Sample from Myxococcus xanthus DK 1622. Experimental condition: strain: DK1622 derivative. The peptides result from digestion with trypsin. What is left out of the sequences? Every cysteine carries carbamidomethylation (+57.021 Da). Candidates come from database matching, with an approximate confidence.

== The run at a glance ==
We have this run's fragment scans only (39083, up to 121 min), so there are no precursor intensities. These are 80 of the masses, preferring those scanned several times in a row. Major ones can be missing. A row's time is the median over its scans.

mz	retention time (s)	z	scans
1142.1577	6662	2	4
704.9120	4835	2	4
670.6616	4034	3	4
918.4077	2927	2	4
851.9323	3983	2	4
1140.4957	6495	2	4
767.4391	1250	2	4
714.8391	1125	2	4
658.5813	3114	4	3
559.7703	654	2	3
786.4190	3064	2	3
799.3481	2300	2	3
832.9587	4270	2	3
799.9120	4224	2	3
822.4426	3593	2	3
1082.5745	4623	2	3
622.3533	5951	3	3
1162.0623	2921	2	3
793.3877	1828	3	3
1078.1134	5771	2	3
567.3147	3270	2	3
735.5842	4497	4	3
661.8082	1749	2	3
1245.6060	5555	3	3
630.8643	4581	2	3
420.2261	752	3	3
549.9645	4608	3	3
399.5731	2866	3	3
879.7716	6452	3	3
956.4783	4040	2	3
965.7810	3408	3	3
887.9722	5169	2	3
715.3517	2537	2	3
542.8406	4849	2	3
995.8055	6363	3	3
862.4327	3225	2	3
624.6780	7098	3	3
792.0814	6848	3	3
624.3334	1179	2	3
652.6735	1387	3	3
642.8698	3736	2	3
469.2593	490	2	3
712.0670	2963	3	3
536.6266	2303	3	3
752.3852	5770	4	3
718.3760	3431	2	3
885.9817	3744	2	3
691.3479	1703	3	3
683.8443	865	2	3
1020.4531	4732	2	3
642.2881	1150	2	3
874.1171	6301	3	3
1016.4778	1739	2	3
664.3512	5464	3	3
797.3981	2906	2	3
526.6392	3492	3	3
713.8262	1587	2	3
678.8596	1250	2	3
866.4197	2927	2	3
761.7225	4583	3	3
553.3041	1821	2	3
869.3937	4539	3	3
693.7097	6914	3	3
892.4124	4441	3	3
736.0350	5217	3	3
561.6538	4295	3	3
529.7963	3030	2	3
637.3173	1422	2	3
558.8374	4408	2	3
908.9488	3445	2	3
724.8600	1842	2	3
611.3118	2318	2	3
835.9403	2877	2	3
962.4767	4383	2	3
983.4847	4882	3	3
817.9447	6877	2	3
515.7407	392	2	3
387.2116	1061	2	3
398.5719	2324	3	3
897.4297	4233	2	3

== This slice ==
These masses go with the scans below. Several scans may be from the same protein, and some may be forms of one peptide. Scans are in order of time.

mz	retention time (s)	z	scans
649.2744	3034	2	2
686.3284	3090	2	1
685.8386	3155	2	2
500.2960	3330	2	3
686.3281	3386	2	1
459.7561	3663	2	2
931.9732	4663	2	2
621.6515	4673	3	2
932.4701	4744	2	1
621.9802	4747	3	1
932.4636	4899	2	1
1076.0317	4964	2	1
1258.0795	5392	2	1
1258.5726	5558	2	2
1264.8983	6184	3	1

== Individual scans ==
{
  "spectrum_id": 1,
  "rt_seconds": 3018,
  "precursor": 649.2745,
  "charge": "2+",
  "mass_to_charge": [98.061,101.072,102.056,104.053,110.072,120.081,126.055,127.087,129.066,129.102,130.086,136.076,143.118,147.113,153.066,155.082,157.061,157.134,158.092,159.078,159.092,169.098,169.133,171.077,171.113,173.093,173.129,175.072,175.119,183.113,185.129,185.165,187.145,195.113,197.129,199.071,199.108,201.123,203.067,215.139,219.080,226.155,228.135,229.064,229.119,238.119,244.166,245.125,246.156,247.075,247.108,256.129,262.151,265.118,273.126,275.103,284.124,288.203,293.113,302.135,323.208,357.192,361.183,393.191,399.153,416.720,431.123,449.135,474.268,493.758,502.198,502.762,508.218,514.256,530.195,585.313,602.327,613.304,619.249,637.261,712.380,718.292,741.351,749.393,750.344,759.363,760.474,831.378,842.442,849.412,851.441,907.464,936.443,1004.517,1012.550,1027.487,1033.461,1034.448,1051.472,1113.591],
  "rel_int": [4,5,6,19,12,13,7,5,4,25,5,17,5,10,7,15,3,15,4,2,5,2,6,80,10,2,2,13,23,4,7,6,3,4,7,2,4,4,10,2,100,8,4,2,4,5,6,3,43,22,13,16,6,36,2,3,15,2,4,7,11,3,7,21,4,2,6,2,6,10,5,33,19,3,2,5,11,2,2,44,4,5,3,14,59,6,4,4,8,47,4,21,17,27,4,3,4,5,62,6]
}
Peptide matches:
1. DMN[Deamidated]SVIEDMSR	0.99
Protein: TonB-dependent transporter Oar (oar, P38370)
Peak annotations: 102.056 = imm(E), 104.053 = imm(M), 158.092 = y1-NH3, 175.119 = y1, 219.080 = a2, 229.064 = b2-H2O, 245.125 = y2-NH3, 247.075 = b2, 262.151 = y2, 284.124 = int(N[Deamidated]SV-H2O), 302.135 = int(N[Deamidated]SV), 393.191 = y3, 431.123 = b4-H2O, 449.135 = b4, 508.218 = y4, 530.195 = b5-H2O, 619.249 = y5-H2O, 637.261 = y5, 750.344 = y6, 849.412 = y7, 936.443 = y8, 1033.461 = y9-H2O, 1034.448 = y9-NH3, 1051.472 = y9

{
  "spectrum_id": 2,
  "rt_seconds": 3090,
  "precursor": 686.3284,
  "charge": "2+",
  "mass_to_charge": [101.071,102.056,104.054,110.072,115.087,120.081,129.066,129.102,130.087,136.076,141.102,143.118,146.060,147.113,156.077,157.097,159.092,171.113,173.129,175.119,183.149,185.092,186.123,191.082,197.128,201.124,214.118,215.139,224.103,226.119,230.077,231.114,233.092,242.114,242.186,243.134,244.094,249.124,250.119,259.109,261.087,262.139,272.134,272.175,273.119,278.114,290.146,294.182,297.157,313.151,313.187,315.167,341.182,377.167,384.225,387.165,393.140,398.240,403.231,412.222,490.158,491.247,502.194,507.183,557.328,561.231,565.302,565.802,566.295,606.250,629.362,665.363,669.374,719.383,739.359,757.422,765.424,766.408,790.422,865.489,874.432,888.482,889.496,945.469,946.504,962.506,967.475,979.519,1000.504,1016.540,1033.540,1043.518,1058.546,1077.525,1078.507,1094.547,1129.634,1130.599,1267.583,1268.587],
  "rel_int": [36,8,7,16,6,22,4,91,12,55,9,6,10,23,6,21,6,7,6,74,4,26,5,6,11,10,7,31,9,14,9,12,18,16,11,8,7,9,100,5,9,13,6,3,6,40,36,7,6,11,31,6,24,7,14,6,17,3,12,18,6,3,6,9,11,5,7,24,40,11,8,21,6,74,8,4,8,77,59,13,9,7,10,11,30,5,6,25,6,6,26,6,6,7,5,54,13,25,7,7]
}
Peptide matches:
1. NYDNVTVYLN[Deamidated]R	0.99
Protein: TonB-dependent transporter Oar (oar, P38370)
Peak annotations: 136.076 = imm(Y), 175.119 = y1, 250.119 = a2, 261.087 = b2-NH3, 272.134 = y2-H2O, 273.119 = y2-NH3, 278.114 = b2, 290.146 = y2, 297.157 = int(NVT-H2O), 315.167 = int(NVT), 393.140 = b3, 403.231 = y3, 490.158 = b4-NH3, 491.247 = int(VYLN[Deamidated]), 507.183 = b4, 566.295 = y4, 606.250 = b5, 665.363 = y5, 766.408 = y6, 979.519 = y8, 1077.525 = y9-NH3, 1094.547 = y9

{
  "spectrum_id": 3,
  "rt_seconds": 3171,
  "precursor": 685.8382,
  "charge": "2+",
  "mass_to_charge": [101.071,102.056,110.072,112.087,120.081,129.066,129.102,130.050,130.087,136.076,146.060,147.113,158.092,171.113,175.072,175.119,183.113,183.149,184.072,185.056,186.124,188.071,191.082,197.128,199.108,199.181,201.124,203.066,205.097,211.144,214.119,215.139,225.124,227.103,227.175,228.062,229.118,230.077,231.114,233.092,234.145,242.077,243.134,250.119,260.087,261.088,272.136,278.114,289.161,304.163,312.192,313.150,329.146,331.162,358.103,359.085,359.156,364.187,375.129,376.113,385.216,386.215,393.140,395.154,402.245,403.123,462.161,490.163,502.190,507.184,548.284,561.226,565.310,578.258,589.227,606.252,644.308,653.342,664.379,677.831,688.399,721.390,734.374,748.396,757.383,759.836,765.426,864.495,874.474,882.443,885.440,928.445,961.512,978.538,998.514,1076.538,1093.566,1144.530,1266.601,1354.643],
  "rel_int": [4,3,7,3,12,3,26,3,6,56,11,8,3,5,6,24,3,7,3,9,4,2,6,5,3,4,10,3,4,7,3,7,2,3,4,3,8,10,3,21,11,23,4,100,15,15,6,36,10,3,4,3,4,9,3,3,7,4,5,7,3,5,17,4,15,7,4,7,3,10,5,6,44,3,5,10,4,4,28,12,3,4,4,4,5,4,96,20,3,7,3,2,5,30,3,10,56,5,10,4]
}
Relative to scan 2, this peptide measures about 0.98 Da lighter. The peaks in common include scan 2's b2, b3, b4, b5 and y1. Moved by the same mass: scan 2's y2 to 289.161, y3 to 402.245, y4 to 565.310, y5 to 664.379, y6 to 765.426.
Peptide matches:
1. NYDNVTVYLNR	0.99
Protein: TonB-dependent transporter Oar (oar, P38370)
Peak annotations: 112.087 = imm(R-NH3), 136.076 = imm(Y), 158.092 = y1-NH3, 175.119 = y1, 183.113 = int(VT-H2O), 186.124 = int(NV-CO), 201.124 = int(VT), 214.119 = int(NV), 230.077 = int(DN), 250.119 = a2, 261.088 = b2-NH3, 272.136 = y2-NH3, 278.114 = b2, 289.161 = y2, 329.146 = int(DNV), 364.187 = int(TVY), 375.129 = b3-H2O, 376.113 = b3-NH3, 385.216 = y3-NH3, 393.140 = b3, 402.245 = y3, 490.163 = b4-NH3, 507.184 = b4, 548.284 = y4-NH3, 565.310 = y4, 578.258 = a5, 589.227 = b5-NH3, 606.252 = b5, 664.379 = y5, 748.396 = y6-NH3, 765.426 = y6, 864.495 = y7, 961.512 = y8-NH3, 978.538 = y8, 1076.538 = y9-NH3, 1093.566 = y9

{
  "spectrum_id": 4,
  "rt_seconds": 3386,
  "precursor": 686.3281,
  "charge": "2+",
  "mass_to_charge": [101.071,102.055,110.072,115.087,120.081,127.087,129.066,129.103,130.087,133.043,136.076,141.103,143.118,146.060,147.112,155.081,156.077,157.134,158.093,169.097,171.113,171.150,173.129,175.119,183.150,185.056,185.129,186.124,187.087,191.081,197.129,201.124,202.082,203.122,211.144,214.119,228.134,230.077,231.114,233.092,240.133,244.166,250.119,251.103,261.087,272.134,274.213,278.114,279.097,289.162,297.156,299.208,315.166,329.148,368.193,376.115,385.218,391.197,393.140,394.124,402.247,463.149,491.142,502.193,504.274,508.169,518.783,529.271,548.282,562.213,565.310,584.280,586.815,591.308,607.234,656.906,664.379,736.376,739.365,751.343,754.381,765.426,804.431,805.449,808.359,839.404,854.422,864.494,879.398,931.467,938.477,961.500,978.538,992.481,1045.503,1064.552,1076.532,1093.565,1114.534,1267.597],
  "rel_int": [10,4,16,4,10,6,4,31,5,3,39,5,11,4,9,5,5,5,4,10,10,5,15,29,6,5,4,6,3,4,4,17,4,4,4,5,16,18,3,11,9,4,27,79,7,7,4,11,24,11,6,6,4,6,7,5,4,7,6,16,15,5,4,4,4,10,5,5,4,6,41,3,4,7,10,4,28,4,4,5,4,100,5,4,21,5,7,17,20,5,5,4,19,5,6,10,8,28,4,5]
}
Against scan 3, the neutral mass is about 0.98 Da heavier. The peaks in common include that scan's y2, y3, y4, y5, y6, y7, y8 and y9. Shifted by that mass: that scan's b2 to 279.097, b3 to 394.124, b4 to 508.169, b5 to 607.234.
Peptide matches:
1. N[Deamidated]YDNVTVYLNR	0.98
Protein: TonB-dependent transporter Oar (oar, P38370)
Peak annotations: 136.076 = imm(Y), 158.093 = y1-NH3, 173.129 = int(VT-CO), 175.119 = y1, 186.124 = int(NV-CO), 201.124 = int(VT), 202.082 = int(DN-CO), 214.119 = int(NV), 228.134 = int(LN), 230.077 = int(DN), 251.103 = a2, 261.087 = b2-H2O, 272.134 = y2-NH3, 279.097 = b2, 289.162 = y2, 297.156 = int(NVT-H2O), 315.166 = int(NVT), 329.148 = int(DNV), 376.115 = b3-H2O, 385.218 = y3-NH3, 391.197 = int(YLN), 393.140 = int(YDN), 394.124 = b3, 402.247 = y3, 491.142 = b4-NH3, 508.169 = b4, 548.282 = y4-NH3, 565.310 = y4, 607.234 = b5, 664.379 = y5, 765.426 = y6, 864.494 = y7, 978.538 = y8, 1076.532 = y9-NH3, 1093.565 = y9

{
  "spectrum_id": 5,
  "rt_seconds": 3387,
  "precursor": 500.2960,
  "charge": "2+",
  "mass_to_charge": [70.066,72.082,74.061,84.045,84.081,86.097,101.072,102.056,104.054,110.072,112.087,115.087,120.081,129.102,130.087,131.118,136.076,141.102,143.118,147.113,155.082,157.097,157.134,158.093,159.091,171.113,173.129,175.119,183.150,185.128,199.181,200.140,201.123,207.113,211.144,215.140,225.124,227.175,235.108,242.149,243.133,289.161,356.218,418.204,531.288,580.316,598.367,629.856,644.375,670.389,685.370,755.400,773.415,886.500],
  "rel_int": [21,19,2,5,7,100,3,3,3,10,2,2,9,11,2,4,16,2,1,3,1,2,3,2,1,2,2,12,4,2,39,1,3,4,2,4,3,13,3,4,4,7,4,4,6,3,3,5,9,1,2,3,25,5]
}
Peptide matches:
1. LIELLENR	0.99
Protein: TonB-dependent transporter Oar (oar, P38370)
Peak annotations: 84.045 = imm(E-H2O), 86.097 = imm(L/I), 102.056 = imm(E), 112.087 = imm(R-NH3), 158.093 = y1-NH3, 175.119 = y1, 199.181 = a2, 215.140 = int(IE-CO), 225.124 = int(IE-H2O), 227.175 = b2, 243.133 = int(IE), 289.161 = y2, 356.218 = b3, 418.204 = y3, 531.288 = y4, 644.375 = y5, 755.400 = y6-H2O, 773.415 = y6, 886.500 = y7

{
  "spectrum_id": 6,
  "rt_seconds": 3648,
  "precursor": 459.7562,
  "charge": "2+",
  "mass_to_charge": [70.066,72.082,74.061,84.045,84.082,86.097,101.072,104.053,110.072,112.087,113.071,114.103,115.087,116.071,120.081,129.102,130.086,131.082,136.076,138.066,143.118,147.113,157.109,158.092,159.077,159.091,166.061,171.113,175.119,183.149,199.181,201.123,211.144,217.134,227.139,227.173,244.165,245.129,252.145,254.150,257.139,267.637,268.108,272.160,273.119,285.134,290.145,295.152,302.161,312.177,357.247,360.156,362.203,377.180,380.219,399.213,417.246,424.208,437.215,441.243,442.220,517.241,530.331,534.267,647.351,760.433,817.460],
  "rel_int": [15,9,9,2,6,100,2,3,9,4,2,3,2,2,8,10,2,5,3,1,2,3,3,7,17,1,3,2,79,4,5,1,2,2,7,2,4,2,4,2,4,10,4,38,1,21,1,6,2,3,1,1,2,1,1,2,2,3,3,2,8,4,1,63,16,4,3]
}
Peptide matches:
1. TGLLPFDR	0.99
Protein: TonB-dependent transporter Oar (oar, P38370)
Peak annotations: 70.066 = imm(P), 74.061 = a1, 86.097 = imm(L/I), 112.087 = imm(R-NH3), 120.081 = imm(F), 131.082 = a2, 143.118 = int(GL-CO), 157.109 = y1-H2O, 158.092 = y1-NH3, 159.077 = b2, 171.113 = int(GL), 175.119 = y1, 183.149 = int(LP-CO), 199.181 = int(LL-CO), 211.144 = int(LP), 217.134 = int(PF-CO), 227.173 = int(LL), 244.165 = a3, 245.129 = int(PF), 254.150 = b3-H2O, 267.637 = y4^2+, 272.160 = b3, 273.119 = y2-NH3, 290.145 = y2, 360.156 = int(PFD), 437.215 = y3, 517.241 = y4-NH3, 534.267 = y4, 647.351 = y5, 760.433 = y6, 817.460 = y7

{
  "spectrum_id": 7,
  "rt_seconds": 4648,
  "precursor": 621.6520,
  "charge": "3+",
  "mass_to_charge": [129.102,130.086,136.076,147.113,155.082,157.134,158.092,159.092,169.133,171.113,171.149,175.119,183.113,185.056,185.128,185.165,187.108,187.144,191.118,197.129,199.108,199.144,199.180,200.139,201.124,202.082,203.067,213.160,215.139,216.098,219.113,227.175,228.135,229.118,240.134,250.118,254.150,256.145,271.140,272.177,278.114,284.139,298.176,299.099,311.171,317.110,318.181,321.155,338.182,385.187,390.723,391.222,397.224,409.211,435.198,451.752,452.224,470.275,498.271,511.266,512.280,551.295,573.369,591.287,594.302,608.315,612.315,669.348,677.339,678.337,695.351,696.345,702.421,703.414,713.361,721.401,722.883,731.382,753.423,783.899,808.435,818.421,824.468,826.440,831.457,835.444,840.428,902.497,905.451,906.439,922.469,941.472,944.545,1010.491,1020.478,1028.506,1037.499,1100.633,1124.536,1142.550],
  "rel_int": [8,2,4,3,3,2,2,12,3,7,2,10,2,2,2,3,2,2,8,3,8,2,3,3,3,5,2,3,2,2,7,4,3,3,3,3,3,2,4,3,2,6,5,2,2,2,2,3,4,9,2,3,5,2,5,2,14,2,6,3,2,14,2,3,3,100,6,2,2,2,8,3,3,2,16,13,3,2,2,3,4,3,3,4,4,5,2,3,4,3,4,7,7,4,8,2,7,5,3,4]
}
Peptide matches:
1. TPWINTIDSNIGVNYR	0.99
Protein: TonB-dependent transporter Oar (oar, P38370)
Peak annotations: 136.076 = imm(Y), 158.092 = y1-NH3, 159.092 = imm(W), 171.113 = a2, 175.119 = y1, 185.056 = int(DS-H2O), 187.144 = int(TI-CO), 197.129 = int(TI-H2O), 199.108 = b2, 200.139 = int(IN-CO), 201.124 = int(ID-CO), 202.082 = int(SN), 203.067 = int(DS), 215.139 = int(TI), 216.098 = int(NT), 228.135 = int(IN), 229.118 = int(ID), 250.118 = int(NY-CO), 256.145 = int(PW-CO), 271.140 = int(GVN), 278.114 = int(NY), 284.139 = int(PW), 299.099 = int(DSN-H2O), 317.110 = int(DSN), 321.155 = y2-NH3, 338.182 = y2, 385.187 = b3, 397.224 = int(PWI), 435.198 = y3-NH3, 452.224 = y3, 470.275 = a4, 498.271 = b4, 511.266 = int(PWIN), 551.295 = y4, 591.287 = y5-NH3, 594.302 = b5-H2O, 608.315 = y5, 612.315 = b5, 695.351 = b6-H2O, 713.361 = b6, 721.401 = y6, 808.435 = b7-H2O, 818.421 = y7-NH3, 826.440 = b7, 835.444 = y7, 905.451 = y8-NH3, 922.469 = y8, 941.472 = b8, 1010.491 = b9-H2O, 1020.478 = y9-NH3, 1028.506 = b9, 1037.499 = y9, 1124.536 = b10-H2O, 1142.550 = b10
Probably mixed in: AFVVLAPGHTASPVLAQALQEHVK, charge 4, m/z 621.60; its peaks: 147.113 = y1, 219.113 = b2, 318.181 = b3, 512.280 = y4, 753.423 = y6, 824.468 = y7

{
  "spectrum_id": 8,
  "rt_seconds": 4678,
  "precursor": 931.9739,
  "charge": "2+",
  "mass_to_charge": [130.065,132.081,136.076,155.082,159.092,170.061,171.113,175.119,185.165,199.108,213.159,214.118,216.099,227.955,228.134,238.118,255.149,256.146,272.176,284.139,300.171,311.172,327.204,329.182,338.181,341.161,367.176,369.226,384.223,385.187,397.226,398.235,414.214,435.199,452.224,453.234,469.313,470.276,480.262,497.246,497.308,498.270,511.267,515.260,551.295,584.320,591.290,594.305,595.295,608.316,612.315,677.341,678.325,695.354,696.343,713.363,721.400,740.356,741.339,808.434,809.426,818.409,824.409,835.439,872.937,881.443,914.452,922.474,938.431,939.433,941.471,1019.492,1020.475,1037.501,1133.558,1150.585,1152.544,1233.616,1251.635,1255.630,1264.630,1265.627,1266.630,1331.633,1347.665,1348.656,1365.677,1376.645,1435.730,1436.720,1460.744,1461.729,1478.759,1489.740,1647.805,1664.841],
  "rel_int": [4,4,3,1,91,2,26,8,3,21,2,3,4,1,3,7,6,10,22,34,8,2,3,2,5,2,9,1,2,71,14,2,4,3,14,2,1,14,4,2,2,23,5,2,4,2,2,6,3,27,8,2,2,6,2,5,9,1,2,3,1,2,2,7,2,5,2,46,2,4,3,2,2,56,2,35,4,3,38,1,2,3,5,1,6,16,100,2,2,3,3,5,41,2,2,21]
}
Same neutral mass as scan 7, at another charge. The peaks in common include that scan's y2, y3, y4, y5, y6, y7, y8 and y9.
Peptide matches:
1. TPWINTIDSNIGVNYR	0.99
Protein: TonB-dependent transporter Oar (oar, P38370)
Peak annotations: 136.076 = imm(Y), 159.092 = imm(W), 171.113 = a2, 175.119 = y1, 199.108 = b2, 214.118 = int(VN), 216.099 = int(NT), 228.134 = int(IN), 256.146 = int(PW-CO), 272.176 = int(WI-CO), 284.139 = int(PW), 300.171 = int(WI), 311.172 = int(INT-H2O), 329.182 = int(INT), 338.181 = y2, 367.176 = b3-H2O, 384.223 = int(NIGV), 385.187 = b3, 397.226 = int(PWI), 414.214 = int(WIN), 435.199 = y3-NH3, 452.224 = y3, 470.276 = a4, 480.262 = b4-H2O, 498.270 = b4, 511.267 = int(PWIN), 515.260 = int(WINT), 551.295 = y4, 584.320 = a5, 591.290 = y5-NH3, 594.305 = b5-H2O, 608.316 = y5, 612.315 = b5, 695.354 = b6-H2O, 713.363 = b6, 721.400 = y6, 808.434 = b7-H2O, 809.426 = b7-NH3, 818.409 = y7-NH3, 824.409 = y14-NH3^2+, 835.439 = y7, 872.937 = y15-NH3^2+, 881.443 = y15^2+, 922.474 = y8, 941.471 = b8, 1019.492 = y9-H2O, 1020.475 = y9-NH3, 1037.501 = y9, 1133.558 = y10-NH3, 1150.585 = y10, 1233.616 = y11-H2O, 1251.635 = y11, 1255.630 = b11, 1347.665 = y12-H2O, 1348.656 = y12-NH3, 1365.677 = y12, 1460.744 = y13-H2O, 1461.729 = y13-NH3, 1478.759 = y13, 1647.805 = y14-NH3, 1664.841 = y14

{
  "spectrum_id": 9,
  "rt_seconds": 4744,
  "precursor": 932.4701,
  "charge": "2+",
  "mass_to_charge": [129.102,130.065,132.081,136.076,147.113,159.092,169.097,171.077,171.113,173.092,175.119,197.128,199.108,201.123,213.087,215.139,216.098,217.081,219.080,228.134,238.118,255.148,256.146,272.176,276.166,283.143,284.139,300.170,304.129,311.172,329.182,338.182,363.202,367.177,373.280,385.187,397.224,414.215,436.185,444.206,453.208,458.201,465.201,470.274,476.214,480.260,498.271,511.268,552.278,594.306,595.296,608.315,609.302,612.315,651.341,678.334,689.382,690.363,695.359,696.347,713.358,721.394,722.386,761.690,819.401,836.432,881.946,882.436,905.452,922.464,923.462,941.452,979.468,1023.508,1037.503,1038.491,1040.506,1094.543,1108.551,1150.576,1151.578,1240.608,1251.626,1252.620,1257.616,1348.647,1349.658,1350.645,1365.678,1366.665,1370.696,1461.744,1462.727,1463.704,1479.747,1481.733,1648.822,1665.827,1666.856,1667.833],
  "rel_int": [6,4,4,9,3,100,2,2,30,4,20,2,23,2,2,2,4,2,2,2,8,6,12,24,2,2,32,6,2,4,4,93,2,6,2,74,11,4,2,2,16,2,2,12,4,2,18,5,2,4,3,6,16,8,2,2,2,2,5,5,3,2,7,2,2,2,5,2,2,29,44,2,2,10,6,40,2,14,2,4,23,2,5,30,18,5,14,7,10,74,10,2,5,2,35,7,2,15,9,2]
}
Compared with scan 7, this peptide measures about 0.99 Da heavier. Recurring here: scan 7's b2, b3, b4, b5, b6, y1 and y2. Moved by the same mass: scan 7's y3 to 453.208, y4 to 552.278, y5 to 609.302, y6 to 722.386, y7 to 836.432.
Peptide matches:
1. TPWINTIDSNIGVN[Deamidated]YR	0.99
Protein: TonB-dependent transporter Oar (oar, P38370)
Peak annotations: 136.076 = imm(Y), 159.092 = imm(W), 171.113 = a2, 175.119 = y1, 197.128 = int(TI-H2O), 199.108 = b2, 215.139 = int(TI), 216.098 = int(NT), 228.134 = int(IN), 256.146 = int(PW-CO), 272.176 = int(WI-CO), 284.139 = int(PW), 300.170 = int(WI), 311.172 = int(INT-H2O), 329.182 = int(INT), 338.182 = y2, 367.177 = b3-H2O, 385.187 = b3, 397.224 = int(PWI), 414.215 = int(WIN), 436.185 = y3-NH3, 453.208 = y3, 470.274 = a4, 480.260 = b4-H2O, 498.271 = b4, 511.268 = int(PWIN), 552.278 = y4, 594.306 = b5-H2O, 595.296 = b5-NH3, 609.302 = y5, 612.315 = b5, 695.359 = b6-H2O, 713.358 = b6, 722.386 = y6, 819.401 = y7-NH3, 836.432 = y7, 881.946 = y15^2+, 905.452 = y8-H2O, 923.462 = y8, 1038.491 = y9, 1151.578 = y10, 1252.620 = y11, 1348.647 = y12-H2O, 1366.665 = y12, 1461.744 = y13-H2O, 1462.727 = y13-NH3, 1479.747 = y13, 1648.822 = y14-NH3, 1665.827 = y14

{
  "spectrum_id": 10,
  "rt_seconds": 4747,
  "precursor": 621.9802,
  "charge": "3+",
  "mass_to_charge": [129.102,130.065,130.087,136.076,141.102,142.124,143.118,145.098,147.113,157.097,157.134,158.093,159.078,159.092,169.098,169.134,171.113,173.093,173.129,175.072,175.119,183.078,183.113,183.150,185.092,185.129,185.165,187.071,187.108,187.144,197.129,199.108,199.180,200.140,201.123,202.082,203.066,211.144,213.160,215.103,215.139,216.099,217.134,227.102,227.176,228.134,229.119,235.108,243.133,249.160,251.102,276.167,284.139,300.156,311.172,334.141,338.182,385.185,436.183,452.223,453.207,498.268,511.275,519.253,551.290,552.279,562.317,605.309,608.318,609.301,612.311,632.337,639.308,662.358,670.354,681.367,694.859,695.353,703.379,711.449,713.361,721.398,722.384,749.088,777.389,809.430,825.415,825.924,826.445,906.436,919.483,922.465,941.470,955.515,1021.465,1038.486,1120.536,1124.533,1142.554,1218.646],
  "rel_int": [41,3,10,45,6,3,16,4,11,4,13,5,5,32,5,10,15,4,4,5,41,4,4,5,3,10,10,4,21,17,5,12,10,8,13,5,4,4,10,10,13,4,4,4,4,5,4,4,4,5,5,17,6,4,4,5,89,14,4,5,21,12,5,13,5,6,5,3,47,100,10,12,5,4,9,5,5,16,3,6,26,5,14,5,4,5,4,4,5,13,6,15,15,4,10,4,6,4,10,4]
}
Same neutral mass as scan 9, at another charge and at about the same time. The peaks in common include scan 9's b6, y1, y2, y3, y4, y5, y6 and y9.
Peptide matches:
1. TPWINTIDSNIGVN[Deamidated]YR	0.99
Protein: TonB-dependent transporter Oar (oar, P38370)
Peak annotations: 129.102 = int(GV-CO), 136.076 = imm(Y), 157.097 = int(GV), 158.093 = y1-NH3, 159.092 = imm(W), 171.113 = a2, 175.072 = int(DS-CO), 175.119 = y1, 187.108 = int(VN[Deamidated]-CO), 187.144 = int(TI-CO), 197.129 = int(TI-H2O), 199.108 = b2, 200.140 = int(IN-CO), 201.123 = int(ID-CO), 202.082 = int(SN), 203.066 = int(DS), 215.103 = int(VN[Deamidated]), 215.139 = int(TI), 216.099 = int(NT), 228.134 = int(IN), 229.119 = int(ID), 284.139 = int(PW), 338.182 = y2, 385.185 = b3, 436.183 = y3-NH3, 453.207 = y3, 498.268 = b4, 552.279 = y4, 609.301 = y5, 612.311 = b5, 695.353 = b6-H2O, 713.361 = b6, 722.384 = y6, 809.430 = b7-NH3, 826.445 = b7, 906.436 = y8-NH3, 941.470 = b8, 1021.465 = y9-NH3, 1038.486 = y9, 1124.533 = b10-H2O, 1142.554 = b10

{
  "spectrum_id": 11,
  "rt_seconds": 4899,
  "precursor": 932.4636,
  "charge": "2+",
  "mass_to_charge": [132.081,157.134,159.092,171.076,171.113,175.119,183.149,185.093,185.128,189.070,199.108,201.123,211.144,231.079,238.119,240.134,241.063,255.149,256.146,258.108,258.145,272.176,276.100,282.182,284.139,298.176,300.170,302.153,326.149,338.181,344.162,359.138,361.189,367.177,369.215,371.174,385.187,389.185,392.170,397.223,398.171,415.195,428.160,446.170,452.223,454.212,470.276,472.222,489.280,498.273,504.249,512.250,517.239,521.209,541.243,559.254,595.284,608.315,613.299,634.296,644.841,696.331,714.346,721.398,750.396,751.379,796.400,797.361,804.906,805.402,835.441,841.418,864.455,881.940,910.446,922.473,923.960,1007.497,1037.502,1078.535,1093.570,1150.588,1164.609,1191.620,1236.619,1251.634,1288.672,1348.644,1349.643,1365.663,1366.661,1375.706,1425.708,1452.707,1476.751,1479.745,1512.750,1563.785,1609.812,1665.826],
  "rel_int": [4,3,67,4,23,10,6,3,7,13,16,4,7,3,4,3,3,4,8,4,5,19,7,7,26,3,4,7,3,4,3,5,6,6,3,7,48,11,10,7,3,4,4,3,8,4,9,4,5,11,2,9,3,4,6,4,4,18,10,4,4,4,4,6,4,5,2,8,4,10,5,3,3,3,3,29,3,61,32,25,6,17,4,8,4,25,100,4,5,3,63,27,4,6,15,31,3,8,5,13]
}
The same neutral mass as scan 10, in a different charge state, but 3 min later. A modification may sit on another residue here, which would move the fragments between the two sites. Shared peaks include scan 10's b2, b3, b4, y1 and y2.
Peptide matches:
1. TPWIN[Deamidated]TIDSNIGVNYR	0.99
Protein: TonB-dependent transporter Oar (oar, P38370)
Peak annotations: 159.092 = imm(W), 171.113 = a2, 175.119 = y1, 199.108 = b2, 256.146 = int(PW-CO), 272.176 = int(WI-CO), 284.139 = int(PW), 300.170 = int(WI), 338.181 = y2, 367.177 = b3-H2O, 385.187 = b3, 397.223 = int(PWI), 415.195 = int(WIN[Deamidated]), 452.223 = y3, 470.276 = a4, 498.273 = b4, 512.250 = int(PWIN[Deamidated]), 595.284 = b5-H2O, 608.315 = y5, 613.299 = b5, 696.331 = b6-H2O, 714.346 = b6, 721.398 = y6, 835.441 = y7, 881.940 = y15^2+, 922.473 = y8, 923.960 = precursor-NH3^2+, 1037.502 = y9, 1150.588 = y10, 1251.634 = y11, 1348.644 = y12-H2O, 1349.643 = y12-NH3, 1366.661 = y12, 1479.745 = y13, 1665.826 = y14

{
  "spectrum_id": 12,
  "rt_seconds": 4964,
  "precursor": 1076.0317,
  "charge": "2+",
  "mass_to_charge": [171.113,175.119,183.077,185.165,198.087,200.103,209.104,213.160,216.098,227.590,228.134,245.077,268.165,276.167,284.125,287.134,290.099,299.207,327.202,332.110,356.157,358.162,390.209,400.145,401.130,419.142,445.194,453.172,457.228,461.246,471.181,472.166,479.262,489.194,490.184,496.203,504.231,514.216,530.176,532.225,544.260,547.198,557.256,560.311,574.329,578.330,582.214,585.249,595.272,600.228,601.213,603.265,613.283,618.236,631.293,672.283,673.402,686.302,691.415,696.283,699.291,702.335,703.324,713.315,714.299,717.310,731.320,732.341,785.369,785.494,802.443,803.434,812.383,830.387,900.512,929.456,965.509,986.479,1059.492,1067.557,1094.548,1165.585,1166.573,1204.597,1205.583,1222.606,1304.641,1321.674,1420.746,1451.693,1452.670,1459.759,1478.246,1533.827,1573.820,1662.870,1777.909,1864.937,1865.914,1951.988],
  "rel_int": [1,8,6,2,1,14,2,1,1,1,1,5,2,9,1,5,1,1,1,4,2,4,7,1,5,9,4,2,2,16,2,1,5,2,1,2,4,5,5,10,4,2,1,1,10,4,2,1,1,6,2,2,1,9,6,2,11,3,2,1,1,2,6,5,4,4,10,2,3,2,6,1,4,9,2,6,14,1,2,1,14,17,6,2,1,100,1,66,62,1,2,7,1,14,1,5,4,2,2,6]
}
Peptide matches:
1. AQSSDEIVVGAEYEVLANTR	0.99
Protein: TonB-dependent transporter Oar (oar, P38370)
Peak annotations: 175.119 = y1, 183.077 = b2-NH3, 185.165 = int(IV-CO), 198.087 = int(QS-H2O), 200.103 = b2, 213.160 = int(IV), 216.098 = int(QS), 228.134 = int(VGA), 245.077 = int(DE), 276.167 = y2, 287.134 = b3, 290.099 = int(SSD), 327.202 = int(VVGA), 332.110 = int(SDE), 356.157 = b4-H2O, 358.162 = int(DEI), 390.209 = y3, 419.142 = int(SSDE), 445.194 = int(SDEI), 457.228 = int(DEIV), 461.246 = y4, 471.181 = b5-H2O, 472.166 = b5-NH3, 489.194 = b5, 574.329 = y5, 600.228 = b6-H2O, 601.213 = b6-NH3, 618.236 = b6, 673.402 = y6, 703.324 = a7, 713.315 = b7-H2O, 714.299 = b7-NH3, 731.320 = b7, 802.443 = y7, 812.383 = b8-H2O, 830.387 = b8, 929.456 = b9, 965.509 = y8, 986.479 = b10, 1094.548 = y9, 1165.585 = y10, 1204.597 = y11-H2O, 1205.583 = y11-NH3, 1222.606 = y11, 1304.641 = y12-NH3, 1321.674 = y12, 1420.746 = y13, 1533.827 = y14, 1662.870 = y15, 1777.909 = y16, 1864.937 = y17

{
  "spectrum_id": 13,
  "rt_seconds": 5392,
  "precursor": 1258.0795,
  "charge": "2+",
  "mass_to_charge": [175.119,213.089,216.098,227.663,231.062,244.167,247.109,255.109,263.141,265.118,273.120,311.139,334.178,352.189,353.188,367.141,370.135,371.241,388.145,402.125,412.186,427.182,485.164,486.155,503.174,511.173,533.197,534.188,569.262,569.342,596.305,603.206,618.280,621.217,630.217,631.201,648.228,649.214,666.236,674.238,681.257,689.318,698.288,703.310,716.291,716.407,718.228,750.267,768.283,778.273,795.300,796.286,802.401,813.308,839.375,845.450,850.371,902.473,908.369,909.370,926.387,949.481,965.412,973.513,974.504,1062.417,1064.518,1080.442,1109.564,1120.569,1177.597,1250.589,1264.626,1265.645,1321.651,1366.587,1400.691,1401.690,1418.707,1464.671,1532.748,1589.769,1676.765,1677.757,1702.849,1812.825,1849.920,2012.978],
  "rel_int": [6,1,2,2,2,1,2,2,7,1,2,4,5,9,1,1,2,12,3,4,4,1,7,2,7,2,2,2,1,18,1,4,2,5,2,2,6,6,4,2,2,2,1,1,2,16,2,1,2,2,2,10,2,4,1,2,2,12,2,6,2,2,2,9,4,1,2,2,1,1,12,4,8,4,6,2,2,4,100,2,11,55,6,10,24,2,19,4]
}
Peptide matches:
1. DDGNTYFLGNPGSGFAGEFPTPVR	0.99
Protein: TonB-dependent transporter Oar (oar, P38370)
Peak annotations: 175.119 = y1, 216.098 = int(NT), 231.062 = b2, 247.109 = int(TY-H2O), 255.109 = int(GNT-H2O), 265.118 = int(TY), 273.120 = int(GNT), 311.139 = int(YF), 371.241 = y3, 388.145 = int(DGNT), 402.125 = b4, 412.186 = int(TYF), 485.164 = b5-H2O, 503.174 = b5, 569.342 = y5, 648.228 = b6-H2O, 649.214 = b6-NH3, 666.236 = b6, 716.407 = y6, 795.300 = b7-H2O, 796.286 = b7-NH3, 813.308 = b7, 845.450 = y7, 902.473 = y8, 908.369 = b8-H2O, 909.370 = b8-NH3, 926.387 = b8, 973.513 = y9, 1120.569 = y10, 1177.597 = y11, 1264.626 = y12, 1321.651 = y13, 1400.691 = y14-H2O, 1401.690 = y14-NH3, 1418.707 = y14, 1532.748 = y15, 1589.769 = y16, 1702.849 = y17, 1849.920 = y18, 2012.978 = y19

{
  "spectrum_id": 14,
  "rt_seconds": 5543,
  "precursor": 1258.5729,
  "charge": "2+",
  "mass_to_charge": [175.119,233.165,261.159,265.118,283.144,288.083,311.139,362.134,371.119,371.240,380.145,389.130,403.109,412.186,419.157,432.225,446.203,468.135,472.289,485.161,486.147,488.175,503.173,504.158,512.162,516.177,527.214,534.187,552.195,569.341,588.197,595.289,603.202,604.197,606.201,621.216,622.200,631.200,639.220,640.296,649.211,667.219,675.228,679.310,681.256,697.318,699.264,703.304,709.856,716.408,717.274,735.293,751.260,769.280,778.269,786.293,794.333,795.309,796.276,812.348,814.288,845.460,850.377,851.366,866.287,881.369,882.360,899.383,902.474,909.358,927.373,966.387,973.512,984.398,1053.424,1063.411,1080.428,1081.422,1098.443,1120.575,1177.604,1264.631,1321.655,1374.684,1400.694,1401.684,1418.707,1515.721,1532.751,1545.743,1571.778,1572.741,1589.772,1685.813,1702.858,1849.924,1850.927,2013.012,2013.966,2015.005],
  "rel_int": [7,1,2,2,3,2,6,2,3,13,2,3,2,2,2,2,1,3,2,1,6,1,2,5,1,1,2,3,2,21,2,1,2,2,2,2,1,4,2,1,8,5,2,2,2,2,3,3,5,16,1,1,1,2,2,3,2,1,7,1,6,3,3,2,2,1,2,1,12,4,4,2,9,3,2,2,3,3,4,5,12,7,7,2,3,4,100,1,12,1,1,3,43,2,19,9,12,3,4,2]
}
Compared with scan 13, this peptide measures about 0.99 Da heavier. Recurring here: that scan's y11, y12, y13, y14, y15, y16, y17 and y18. Moved by the same mass: scan 13's b4 to 403.109, b5 to 504.158, b6 to 667.219, b7 to 814.288, b8 to 927.373.
Peptide matches:
1. DDGN[Deamidated]TYFLGNPGSGFAGEFPTPVR	0.98
Protein: TonB-dependent transporter Oar (oar, P38370)
Peak annotations: 175.119 = y1, 233.165 = int(FL-CO), 261.159 = int(FL), 265.118 = int(TY), 283.144 = int(YF-CO), 288.083 = b3, 311.139 = int(YF), 362.134 = int(N[Deamidated]TY-H2O), 371.240 = y3, 380.145 = int(N[Deamidated]TY), 389.130 = int(DGN[Deamidated]T), 403.109 = b4, 412.186 = int(TYF), 432.225 = int(FLGN), 446.203 = int(PGSGF), 472.289 = y4, 486.147 = b5-H2O, 504.158 = b5, 527.214 = int(N[Deamidated]TYF), 569.341 = y5, 649.211 = b6-H2O, 667.219 = b6, 709.856 = y14^2+, 716.408 = y6, 786.293 = a7, 796.276 = b7-H2O, 814.288 = b7, 845.460 = y7, 899.383 = a8, 902.474 = y8, 909.358 = b8-H2O, 927.373 = b8, 966.387 = b9-H2O, 973.512 = y9, 984.398 = b9, 1080.428 = b10-H2O, 1081.422 = b10-H2O 13C, 1098.443 = b10, 1120.575 = y10, 1177.604 = y11, 1264.631 = y12, 1321.655 = y13, 1400.694 = y14-H2O, 1401.684 = y14-NH3, 1418.707 = y14, 1515.721 = y15-NH3, 1532.751 = y15, 1572.741 = y16-NH3, 1589.772 = y16, 1702.858 = y17, 1849.924 = y18, 1850.927 = y18 13C

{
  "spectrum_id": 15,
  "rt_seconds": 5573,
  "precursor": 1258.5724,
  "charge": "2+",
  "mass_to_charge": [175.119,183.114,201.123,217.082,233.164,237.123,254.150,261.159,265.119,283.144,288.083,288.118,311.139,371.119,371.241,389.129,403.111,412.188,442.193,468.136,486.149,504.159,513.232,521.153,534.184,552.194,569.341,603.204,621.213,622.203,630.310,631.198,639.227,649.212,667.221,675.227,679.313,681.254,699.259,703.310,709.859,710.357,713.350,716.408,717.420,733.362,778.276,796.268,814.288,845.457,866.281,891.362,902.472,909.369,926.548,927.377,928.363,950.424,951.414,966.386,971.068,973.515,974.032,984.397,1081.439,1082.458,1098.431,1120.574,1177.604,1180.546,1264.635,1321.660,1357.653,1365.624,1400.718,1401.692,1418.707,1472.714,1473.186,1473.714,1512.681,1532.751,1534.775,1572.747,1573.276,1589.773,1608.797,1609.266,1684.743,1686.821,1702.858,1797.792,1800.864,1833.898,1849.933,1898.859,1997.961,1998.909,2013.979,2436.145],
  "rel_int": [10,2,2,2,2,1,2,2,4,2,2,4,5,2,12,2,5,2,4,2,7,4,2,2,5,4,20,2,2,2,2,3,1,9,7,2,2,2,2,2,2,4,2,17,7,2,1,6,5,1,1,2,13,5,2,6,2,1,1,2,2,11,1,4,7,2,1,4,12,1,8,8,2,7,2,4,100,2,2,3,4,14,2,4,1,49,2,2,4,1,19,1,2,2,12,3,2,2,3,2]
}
Same precursor as scan 14. Recurring here: scan 14's y12, y13, y14, y14^2+, y15, y16, y17 and y18.
Peptide matches:
1. DDGN[Deamidated]TYFLGNPGSGFAGEFPTPVR	0.99
Protein: TonB-dependent transporter Oar (oar, P38370)
Peak annotations: 175.119 = y1, 217.082 = int(N[Deamidated]T), 233.164 = int(FL-CO), 237.123 = int(TY-CO), 261.159 = int(FL), 265.119 = int(TY), 283.144 = int(YF-CO), 288.083 = b3, 311.139 = int(YF), 371.241 = y3, 389.129 = int(DGN[Deamidated]T), 403.111 = b4, 412.188 = int(TYF), 486.149 = b5-H2O, 504.159 = b5, 569.341 = y5, 639.227 = a6, 649.212 = b6-H2O, 667.221 = b6, 709.859 = y14^2+, 710.357 = y14^2+ 13C, 716.408 = y6, 814.288 = b7, 845.457 = y7, 902.472 = y8, 909.369 = b8-H2O, 927.377 = b8, 966.386 = b9-H2O, 973.515 = y9, 984.397 = b9, 1098.431 = b10, 1120.574 = y10, 1177.604 = y11, 1264.635 = y12, 1321.660 = y13, 1401.692 = y14-NH3, 1418.707 = y14, 1532.751 = y15, 1572.747 = y16-NH3, 1589.773 = y16, 1702.858 = y17, 1849.933 = y18

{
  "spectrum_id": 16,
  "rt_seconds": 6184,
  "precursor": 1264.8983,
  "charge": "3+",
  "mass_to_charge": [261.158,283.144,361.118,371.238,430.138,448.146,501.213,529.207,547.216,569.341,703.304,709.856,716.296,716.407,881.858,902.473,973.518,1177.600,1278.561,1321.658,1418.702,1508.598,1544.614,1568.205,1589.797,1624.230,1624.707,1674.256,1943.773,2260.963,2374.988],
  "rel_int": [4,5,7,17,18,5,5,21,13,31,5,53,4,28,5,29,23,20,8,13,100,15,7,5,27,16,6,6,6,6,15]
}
Relative to scan 13, this peptide measures about 1277.53 Da heavier. The peaks in common include that scan's y5, y6, y8, y9, y11, y13, y14 and y16. Shifted by that mass: scan 13's b2 to 1508.598 (b13 here), b6 to 1943.773 (b17 here).
Peptide matches:
1. DMNSVIEDMSRDDGNTYFLGNPGSGFAGEFPTPVR	0.90
Protein: TonB-dependent transporter Oar (oar, P38370)
Peak annotations: 261.158 = int(FL), 361.118 = b3, 371.238 = y3, 430.138 = b4-H2O, 448.146 = b4, 529.207 = b5-H2O, 547.216 = b5, 569.341 = y5, 709.856 = y14^2+, 716.407 = y6, 881.858 = b16-H2O^2+, 902.473 = y8, 973.518 = y9, 1177.600 = y11, 1278.561 = b11, 1321.658 = y13, 1418.702 = y14, 1508.598 = b13, 1589.797 = y16, 1943.773 = b17, 2260.963 = b20, 2374.988 = b21

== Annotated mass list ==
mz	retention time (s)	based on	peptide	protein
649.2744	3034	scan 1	DMN[Deamidated]SVIEDMSR	oar
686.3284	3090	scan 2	NYDNVTVYLN[Deamidated]R	oar
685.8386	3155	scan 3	NYDNVTVYLNR	oar
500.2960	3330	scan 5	LIELLENR	oar
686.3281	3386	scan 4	N[Deamidated]YDNVTVYLNR	oar
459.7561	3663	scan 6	TGLLPFDR	oar
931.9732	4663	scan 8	TPWINTIDSNIGVNYR	oar
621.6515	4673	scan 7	TPWINTIDSNIGVNYR	oar
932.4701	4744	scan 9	TPWINTIDSNIGVN[Deamidated]YR	oar
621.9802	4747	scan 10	TPWINTIDSNIGVN[Deamidated]YR	oar
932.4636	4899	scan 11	TPWIN[Deamidated]TIDSNIGVNYR	oar
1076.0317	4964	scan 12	AQSSDEIVVGAEYEVLANTR	oar
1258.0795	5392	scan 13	DDGNTYFLGNPGSGFAGEFPTPVR	oar
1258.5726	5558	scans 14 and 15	DDGN[Deamidated]TYFLGNPGSGFAGEFPTPVR	oar
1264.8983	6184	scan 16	DMNSVIEDMSRDDGNTYFLGNPGSGFAGEFPTPVR	oar

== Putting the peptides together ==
- Scans 1, 2, 3, 4, 5, 6, 7, 8, 9, 10, 11, 12, 13, 14, 15 and 16: 8 peptides of TonB-dependent transporter Oar (oar, P38370). These scans cover residues 762-781, 790-835, 877-892 and 951-966 of its 1061 residues.